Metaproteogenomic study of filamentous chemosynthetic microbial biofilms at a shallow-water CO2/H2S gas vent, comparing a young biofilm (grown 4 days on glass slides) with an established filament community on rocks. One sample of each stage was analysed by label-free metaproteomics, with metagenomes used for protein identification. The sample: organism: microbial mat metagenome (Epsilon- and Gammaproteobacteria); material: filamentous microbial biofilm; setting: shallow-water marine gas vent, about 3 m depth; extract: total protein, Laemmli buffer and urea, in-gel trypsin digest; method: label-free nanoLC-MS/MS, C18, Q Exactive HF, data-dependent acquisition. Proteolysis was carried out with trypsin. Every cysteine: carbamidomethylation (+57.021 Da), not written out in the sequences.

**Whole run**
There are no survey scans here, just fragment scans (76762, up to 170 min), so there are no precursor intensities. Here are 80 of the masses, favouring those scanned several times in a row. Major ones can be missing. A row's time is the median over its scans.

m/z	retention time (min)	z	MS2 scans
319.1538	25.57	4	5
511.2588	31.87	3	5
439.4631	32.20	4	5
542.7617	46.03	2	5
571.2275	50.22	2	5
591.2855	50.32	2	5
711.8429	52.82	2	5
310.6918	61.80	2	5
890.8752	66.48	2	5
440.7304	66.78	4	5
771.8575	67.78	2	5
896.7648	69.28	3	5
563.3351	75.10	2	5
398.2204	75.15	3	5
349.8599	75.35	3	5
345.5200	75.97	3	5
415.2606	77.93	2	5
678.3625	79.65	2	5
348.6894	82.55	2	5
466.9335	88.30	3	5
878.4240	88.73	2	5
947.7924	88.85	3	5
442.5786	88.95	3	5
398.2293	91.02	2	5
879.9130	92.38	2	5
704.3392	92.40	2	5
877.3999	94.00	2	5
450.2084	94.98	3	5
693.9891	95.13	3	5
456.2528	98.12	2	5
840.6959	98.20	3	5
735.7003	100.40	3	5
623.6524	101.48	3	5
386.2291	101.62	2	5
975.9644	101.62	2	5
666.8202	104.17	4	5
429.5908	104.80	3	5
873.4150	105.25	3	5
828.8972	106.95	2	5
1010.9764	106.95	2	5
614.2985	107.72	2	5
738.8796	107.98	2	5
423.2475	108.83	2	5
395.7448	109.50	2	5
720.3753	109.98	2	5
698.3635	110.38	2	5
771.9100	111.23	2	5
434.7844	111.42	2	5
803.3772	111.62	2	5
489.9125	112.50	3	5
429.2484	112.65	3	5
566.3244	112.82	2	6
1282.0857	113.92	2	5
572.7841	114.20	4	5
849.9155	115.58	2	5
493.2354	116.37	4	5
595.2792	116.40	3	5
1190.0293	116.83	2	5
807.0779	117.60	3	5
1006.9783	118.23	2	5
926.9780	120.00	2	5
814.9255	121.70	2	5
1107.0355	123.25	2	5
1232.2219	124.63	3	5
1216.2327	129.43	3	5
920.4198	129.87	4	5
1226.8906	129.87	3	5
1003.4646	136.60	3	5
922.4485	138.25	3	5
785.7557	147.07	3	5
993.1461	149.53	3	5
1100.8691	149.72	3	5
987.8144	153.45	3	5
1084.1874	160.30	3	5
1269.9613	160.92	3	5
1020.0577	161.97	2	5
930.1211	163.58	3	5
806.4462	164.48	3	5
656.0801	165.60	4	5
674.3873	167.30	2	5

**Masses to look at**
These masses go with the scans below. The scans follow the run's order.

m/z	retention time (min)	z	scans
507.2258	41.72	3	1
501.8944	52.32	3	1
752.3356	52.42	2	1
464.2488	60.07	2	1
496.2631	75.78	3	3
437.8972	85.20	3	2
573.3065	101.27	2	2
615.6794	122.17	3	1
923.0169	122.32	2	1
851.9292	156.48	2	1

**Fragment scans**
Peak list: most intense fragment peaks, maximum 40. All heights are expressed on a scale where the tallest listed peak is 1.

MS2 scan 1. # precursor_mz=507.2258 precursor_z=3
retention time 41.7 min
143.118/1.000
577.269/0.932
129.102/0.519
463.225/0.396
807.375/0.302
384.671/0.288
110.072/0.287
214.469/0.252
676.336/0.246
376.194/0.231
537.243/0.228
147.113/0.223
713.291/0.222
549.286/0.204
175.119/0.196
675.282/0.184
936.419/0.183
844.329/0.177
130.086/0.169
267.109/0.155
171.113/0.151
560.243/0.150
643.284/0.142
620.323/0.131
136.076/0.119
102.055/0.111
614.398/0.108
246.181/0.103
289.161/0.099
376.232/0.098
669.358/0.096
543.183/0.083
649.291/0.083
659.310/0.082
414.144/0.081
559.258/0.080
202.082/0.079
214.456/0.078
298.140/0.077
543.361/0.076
Marked peaks:
- y(1) +R, 175.12
- y(2) +N, 289.16
- y(3) +S, 376.19
- y(4) +S, 463.23
- y(5) +N, 577.27
- y(6) +V, 676.34
- y(7) +M, 807.38
- y(8) +E, 936.42
- y(9)²⁺ +H, 537.24
- y(11)²⁺ +M[+15.9949]E, 675.28
- b(2) +GI, 171.11
- b(6), 713.29
- b(7) +M, 844.33
- y(5)-H2O, 559.26
- y(5)-NH3, 560.24
- y(6)-NH3, 659.31
- y(11)-CH4SO²⁺, 643.28
- b(6)-CH4SO, 649.29
- a(2), 143.12
- internal-NS, 202.08
- internal-EH, 267.11
- internal-M[+15.9949]EH, 414.14
- internal-M[+15.9949]EHE, 543.18
- immonium E, 102.06
- immonium H, 110.07
Best hit: GIM[+15.9949]EHEMVNSSNR (99%)

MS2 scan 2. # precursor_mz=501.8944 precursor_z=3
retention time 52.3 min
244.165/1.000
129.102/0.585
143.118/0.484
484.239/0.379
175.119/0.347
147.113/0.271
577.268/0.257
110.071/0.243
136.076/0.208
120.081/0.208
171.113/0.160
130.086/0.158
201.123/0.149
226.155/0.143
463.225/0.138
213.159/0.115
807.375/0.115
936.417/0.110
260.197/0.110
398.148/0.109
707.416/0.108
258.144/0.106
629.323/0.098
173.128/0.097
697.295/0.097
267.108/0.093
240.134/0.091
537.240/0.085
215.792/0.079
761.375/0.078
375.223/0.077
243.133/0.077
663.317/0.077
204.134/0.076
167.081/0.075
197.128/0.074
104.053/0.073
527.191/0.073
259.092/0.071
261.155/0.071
Compared with scan 1, the neutral mass is about 15.99 Da lighter. Shared peaks include scan 1's b(2), y(1), y(4), y(5), y(7), y(8) and y(9)²⁺. Shifted by that mass: that scan's b(6) to 697.30.
Marked peaks:
- y(1) +R, 175.12
- y(4) +SSN, 463.23
- y(5) +N, 577.27
- y(7) +MV, 807.38
- y(8) +E, 936.42
- y(9)²⁺ +H, 537.24
- b(2) +GI, 171.11
- b(6), 697.30
- a(2), 143.12
- internal-MEH, 398.15
- internal-MEHE, 527.19
- immonium M, 104.05
- immonium H, 110.07
Best hit: GIMEHEMVNSSNR (99%)

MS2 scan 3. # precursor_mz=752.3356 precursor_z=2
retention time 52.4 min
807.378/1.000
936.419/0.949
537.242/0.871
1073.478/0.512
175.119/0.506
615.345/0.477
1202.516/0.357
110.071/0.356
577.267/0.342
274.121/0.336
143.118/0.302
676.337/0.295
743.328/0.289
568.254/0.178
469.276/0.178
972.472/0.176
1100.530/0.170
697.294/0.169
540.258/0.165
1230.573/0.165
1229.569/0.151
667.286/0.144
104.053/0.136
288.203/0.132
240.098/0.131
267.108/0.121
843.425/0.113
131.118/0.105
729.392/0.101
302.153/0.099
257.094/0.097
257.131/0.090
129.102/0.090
The same neutral mass as scan 2, in a different charge state and at about the same time. Recurring here: scan 2's b(6), y(1), y(5), y(7), y(8) and y(9)²⁺.
Marked peaks:
- y(1) +R, 175.12
- y(5), 577.27
- y(6) +V, 676.34
- y(7) +M, 807.38
- y(8) +E, 936.42
- y(9) +H, 1073.48
- y(9)²⁺, 537.24
- y(10) +E, 1202.52
- y(11)²⁺ +M, 667.29
- b(3) +GIM, 302.15
- b(5) +EH, 568.25
- b(6) +E, 697.29
- a(2), 143.12
- a(5), 540.26
- prec-H2O²⁺, 743.33
- internal-EH, 267.11
- immonium M, 104.05
- immonium H, 110.07
Best hit: GIMEHEMVNSSNR (99%)

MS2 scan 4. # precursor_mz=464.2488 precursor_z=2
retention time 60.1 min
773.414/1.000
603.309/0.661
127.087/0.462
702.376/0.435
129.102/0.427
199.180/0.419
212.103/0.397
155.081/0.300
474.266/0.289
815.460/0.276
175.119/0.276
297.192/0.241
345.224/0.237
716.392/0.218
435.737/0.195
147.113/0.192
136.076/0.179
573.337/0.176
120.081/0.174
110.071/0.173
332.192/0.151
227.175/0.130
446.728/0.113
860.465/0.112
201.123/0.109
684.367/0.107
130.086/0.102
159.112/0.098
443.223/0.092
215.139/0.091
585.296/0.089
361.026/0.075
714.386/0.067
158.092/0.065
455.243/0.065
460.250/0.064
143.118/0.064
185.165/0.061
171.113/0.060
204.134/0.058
Marked peaks:
- y(1) +R, 175.12
- y(3) +GL, 345.22
- y(4) +E, 474.27
- y(5) +E, 603.31
- y(6) +L, 716.39
- y(7) +G, 773.41
- y(8)²⁺ +P, 435.74
- b(2) +GP, 155.08
- b(3) +G, 212.10
- y(1)-NH3, 158.09
- y(5)-H2O, 585.30
- a(2), 127.09
- prec-H2O²⁺, 455.24
- internal-GL-CO, 143.12
- internal-GL, 171.11
Best hit: GPGLEEGLR (50%) or GPGIEEGLR (50%)
Leucine and isoleucine cannot be told apart here.

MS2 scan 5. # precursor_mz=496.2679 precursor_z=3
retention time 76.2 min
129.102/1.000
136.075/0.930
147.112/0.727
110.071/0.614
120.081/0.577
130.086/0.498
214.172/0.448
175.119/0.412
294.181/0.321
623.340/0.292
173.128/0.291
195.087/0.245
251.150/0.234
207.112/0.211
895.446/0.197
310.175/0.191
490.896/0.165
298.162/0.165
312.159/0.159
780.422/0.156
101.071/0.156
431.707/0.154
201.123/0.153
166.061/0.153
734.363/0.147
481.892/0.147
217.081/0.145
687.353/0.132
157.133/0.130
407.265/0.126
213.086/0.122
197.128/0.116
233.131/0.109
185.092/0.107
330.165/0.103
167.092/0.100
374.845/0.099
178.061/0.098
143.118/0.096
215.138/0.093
Marked peaks:
- y(1) +K, 147.11
- y(2) +F, 294.18
- y(3)²⁺ +V, 197.13
- y(5) +SE[+14.0157], 623.34
- y(11)²⁺, 687.35
- b(2) +IH, 251.15
- b(5)²⁺ +KED, 312.16
- y(1)-H2O, 129.10
- y(1)-NH3, 130.09
- y(6)-NH3, 734.36
- internal-SE[+14.0157]V, 330.17
- immonium Q, 101.07
- immonium H, 110.07
- immonium F, 120.08
Best hit: IHKEDLQSE[+14.0157]VFK (75%)

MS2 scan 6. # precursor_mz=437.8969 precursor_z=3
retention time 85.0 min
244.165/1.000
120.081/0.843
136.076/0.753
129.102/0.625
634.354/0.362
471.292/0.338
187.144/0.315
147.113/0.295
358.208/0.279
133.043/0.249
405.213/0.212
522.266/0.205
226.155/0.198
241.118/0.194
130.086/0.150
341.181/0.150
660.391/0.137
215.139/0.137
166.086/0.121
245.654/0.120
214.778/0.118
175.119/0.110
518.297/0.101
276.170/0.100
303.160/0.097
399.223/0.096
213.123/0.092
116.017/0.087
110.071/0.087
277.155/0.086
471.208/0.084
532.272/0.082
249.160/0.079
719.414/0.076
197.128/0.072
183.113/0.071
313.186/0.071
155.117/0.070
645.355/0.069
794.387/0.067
Marked peaks:
- y(1) +K, 147.11
- y(2) +P, 244.17
- y(3) +N, 358.21
- y(4) +L, 471.29
- y(5) +Y, 634.35
- y(6) +C, 794.39
- y(7)³⁺ +L, 303.16
- b(2) +FK, 276.17
- b(3) +E, 405.21
- b(4) +L, 518.30
- y(1)-H2O, 129.10
- y(1)-NH3, 130.09
- y(2)-H2O, 226.16
- y(3)-NH3, 341.18
- internal-YL-CO, 249.16
- internal-YL, 277.16
- immonium F, 120.08
- immonium C(cam), 133.04
- immonium Y, 136.08
Best hit: FKELCYLNPK (99%)

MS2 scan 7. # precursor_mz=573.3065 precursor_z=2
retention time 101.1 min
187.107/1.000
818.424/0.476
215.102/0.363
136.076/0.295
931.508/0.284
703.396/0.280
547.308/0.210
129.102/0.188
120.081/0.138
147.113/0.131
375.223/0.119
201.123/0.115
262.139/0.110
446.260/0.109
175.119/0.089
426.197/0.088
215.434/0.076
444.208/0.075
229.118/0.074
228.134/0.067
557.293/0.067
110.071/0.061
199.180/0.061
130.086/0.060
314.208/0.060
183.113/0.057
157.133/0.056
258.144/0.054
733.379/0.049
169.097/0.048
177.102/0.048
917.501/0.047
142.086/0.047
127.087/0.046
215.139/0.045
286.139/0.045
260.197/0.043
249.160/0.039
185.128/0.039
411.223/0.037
Marked peaks:
- y(1) +K, 147.11
- y(2) +D, 262.14
- y(3) +L, 375.22
- y(4) +A, 446.26
- y(5) +T, 547.31
- y(7) +GV, 703.40
- y(8) +D, 818.42
- y(9) +I, 931.51
- b(2) +DV, 215.10
- y(1)-H2O, 129.10
- y(1)-NH3, 130.09
- a(2), 187.11
- internal-AL-CO, 157.13
- internal-VT-H2O, 183.11
- internal-AL, 185.13
- internal-VT, 201.12
- internal-ID, 229.12
- internal-GVT, 258.14
- internal-IDG, 286.14
Best hit: DVIDGVTALDK (99%)

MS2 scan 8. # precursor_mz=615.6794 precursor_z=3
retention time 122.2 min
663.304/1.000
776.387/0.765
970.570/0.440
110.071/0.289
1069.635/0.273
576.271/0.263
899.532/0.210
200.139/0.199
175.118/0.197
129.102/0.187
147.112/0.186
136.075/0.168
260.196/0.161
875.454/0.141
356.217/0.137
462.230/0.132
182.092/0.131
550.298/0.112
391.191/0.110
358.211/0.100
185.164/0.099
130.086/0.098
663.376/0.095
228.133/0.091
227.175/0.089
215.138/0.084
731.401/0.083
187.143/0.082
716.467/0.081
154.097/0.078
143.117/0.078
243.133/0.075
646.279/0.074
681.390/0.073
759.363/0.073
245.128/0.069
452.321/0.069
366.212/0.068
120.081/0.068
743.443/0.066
Marked peaks:
- y(1) +R, 175.12
- y(3) +SE, 391.19
- y(4) +A, 462.23
- y(5) +N, 576.27
- y(6) +S, 663.30
- y(7) +L, 776.39
- y(8) +V, 875.45
- b(4), 452.32
- b(9), 899.53
- b(10) +A, 970.57
- b(11) +V, 1069.64
- y(6)-NH3, 646.28
- y(7)-NH3, 759.36
- internal-LL, 227.18
- internal-LGG, 228.13
- immonium Y, 136.08
Best hit: KPLLYLGGGAVLSNASER (99%)

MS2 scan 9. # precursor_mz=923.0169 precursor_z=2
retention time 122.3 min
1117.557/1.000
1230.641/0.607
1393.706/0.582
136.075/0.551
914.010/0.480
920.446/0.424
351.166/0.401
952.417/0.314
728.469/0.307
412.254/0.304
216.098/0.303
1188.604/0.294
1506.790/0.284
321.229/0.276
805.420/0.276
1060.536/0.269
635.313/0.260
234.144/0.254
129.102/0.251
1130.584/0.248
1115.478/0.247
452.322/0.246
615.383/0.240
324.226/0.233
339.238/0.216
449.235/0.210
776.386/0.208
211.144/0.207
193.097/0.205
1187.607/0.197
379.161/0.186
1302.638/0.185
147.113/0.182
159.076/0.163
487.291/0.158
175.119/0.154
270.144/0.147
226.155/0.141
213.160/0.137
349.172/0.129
The same neutral mass as scan 8, at another charge and at about the same time. Recurring here: that scan's b(4), y(1) and y(7).
Marked peaks:
- y(1) +R, 175.12
- y(7), 776.39
- y(11), 1060.54
- y(12) +G, 1117.56
- y(13) +L, 1230.64
- y(14) +Y, 1393.71
- y(15) +L, 1506.79
- b(2) +KP, 226.16
- b(3) +L, 339.24
- b(4) +L, 452.32
- b(5) +Y, 615.38
- b(6) +L, 728.47
- b(3)-H2O, 321.23
- prec-H2O²⁺, 914.01
- internal-PL, 211.14
- internal-VL, 213.16
- internal-PLL, 324.23
- internal-PLLY, 487.29
- immonium Y, 136.08
Best hit: KPLLYLGGGAVLSNASER (90%)
Further peaks fit a co-eluting peptide: SAGYYNGPIDGIWGSASK (2+), giving y(1) 147.11, b(2) 159.08, b(3) 216.10, y(2) 234.14, b(4) 379.16, y(5) 449.24, y(6) 635.31, y(8) 805.42, y(9) 920.45, y(11) 1130.58, y(12) 1187.61

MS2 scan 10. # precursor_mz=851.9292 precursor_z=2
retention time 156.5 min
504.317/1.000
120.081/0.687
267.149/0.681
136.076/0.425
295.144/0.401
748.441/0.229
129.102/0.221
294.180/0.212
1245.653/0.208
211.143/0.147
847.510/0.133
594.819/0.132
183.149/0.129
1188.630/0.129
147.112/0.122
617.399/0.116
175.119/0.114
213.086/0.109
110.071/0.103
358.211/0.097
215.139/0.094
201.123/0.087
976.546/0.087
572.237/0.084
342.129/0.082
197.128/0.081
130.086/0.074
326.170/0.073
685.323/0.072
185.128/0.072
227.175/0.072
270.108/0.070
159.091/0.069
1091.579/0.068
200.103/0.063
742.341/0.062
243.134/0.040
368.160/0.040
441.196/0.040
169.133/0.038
Marked peaks:
- y(1) +K, 147.11
- y(2) +F, 294.18
- y(4) +PL, 504.32
- y(5) +I, 617.40
- y(6) +M, 748.44
- y(7) +V, 847.51
- y(8) +E, 976.55
- y(9) +D, 1091.58
- y(10) +P, 1188.63
- y(10)²⁺, 594.82
- y(11) +G, 1245.65
- b(2) +FF, 295.14
- y(1)-H2O, 129.10
- y(1)-NH3, 130.09
- a(2), 267.15
- internal-IP-CO, 183.15
- internal-IP, 211.14
- internal-PD, 213.09
- internal-GPD, 270.11
- internal-PDE, 342.13
- internal-PLF, 358.21
- internal-FYG, 368.16
- internal-PDEV, 441.20
- internal-PDEVM, 572.24
- internal-PDEVMI, 685.32
- immonium F, 120.08
- immonium Y, 136.08
Best hit: FFYGPDEVMIPLFK (99%)

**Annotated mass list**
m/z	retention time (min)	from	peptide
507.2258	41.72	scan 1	GIM[+15.9949]EHEMVNSSNR
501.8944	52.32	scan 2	GIMEHEMVNSSNR
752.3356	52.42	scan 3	GIMEHEMVNSSNR
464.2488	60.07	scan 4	GPGLEEGLR (I or L uncertain)
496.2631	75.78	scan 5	IHKEDLQSE[+14.0157]VFK (uncertain)
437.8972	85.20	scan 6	FKELCYLNPK
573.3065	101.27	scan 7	DVIDGVTALDK
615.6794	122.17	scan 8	KPLLYLGGGAVLSNASER
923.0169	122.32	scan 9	KPLLYLGGGAVLSNASER
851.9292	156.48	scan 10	FFYGPDEVMIPLFK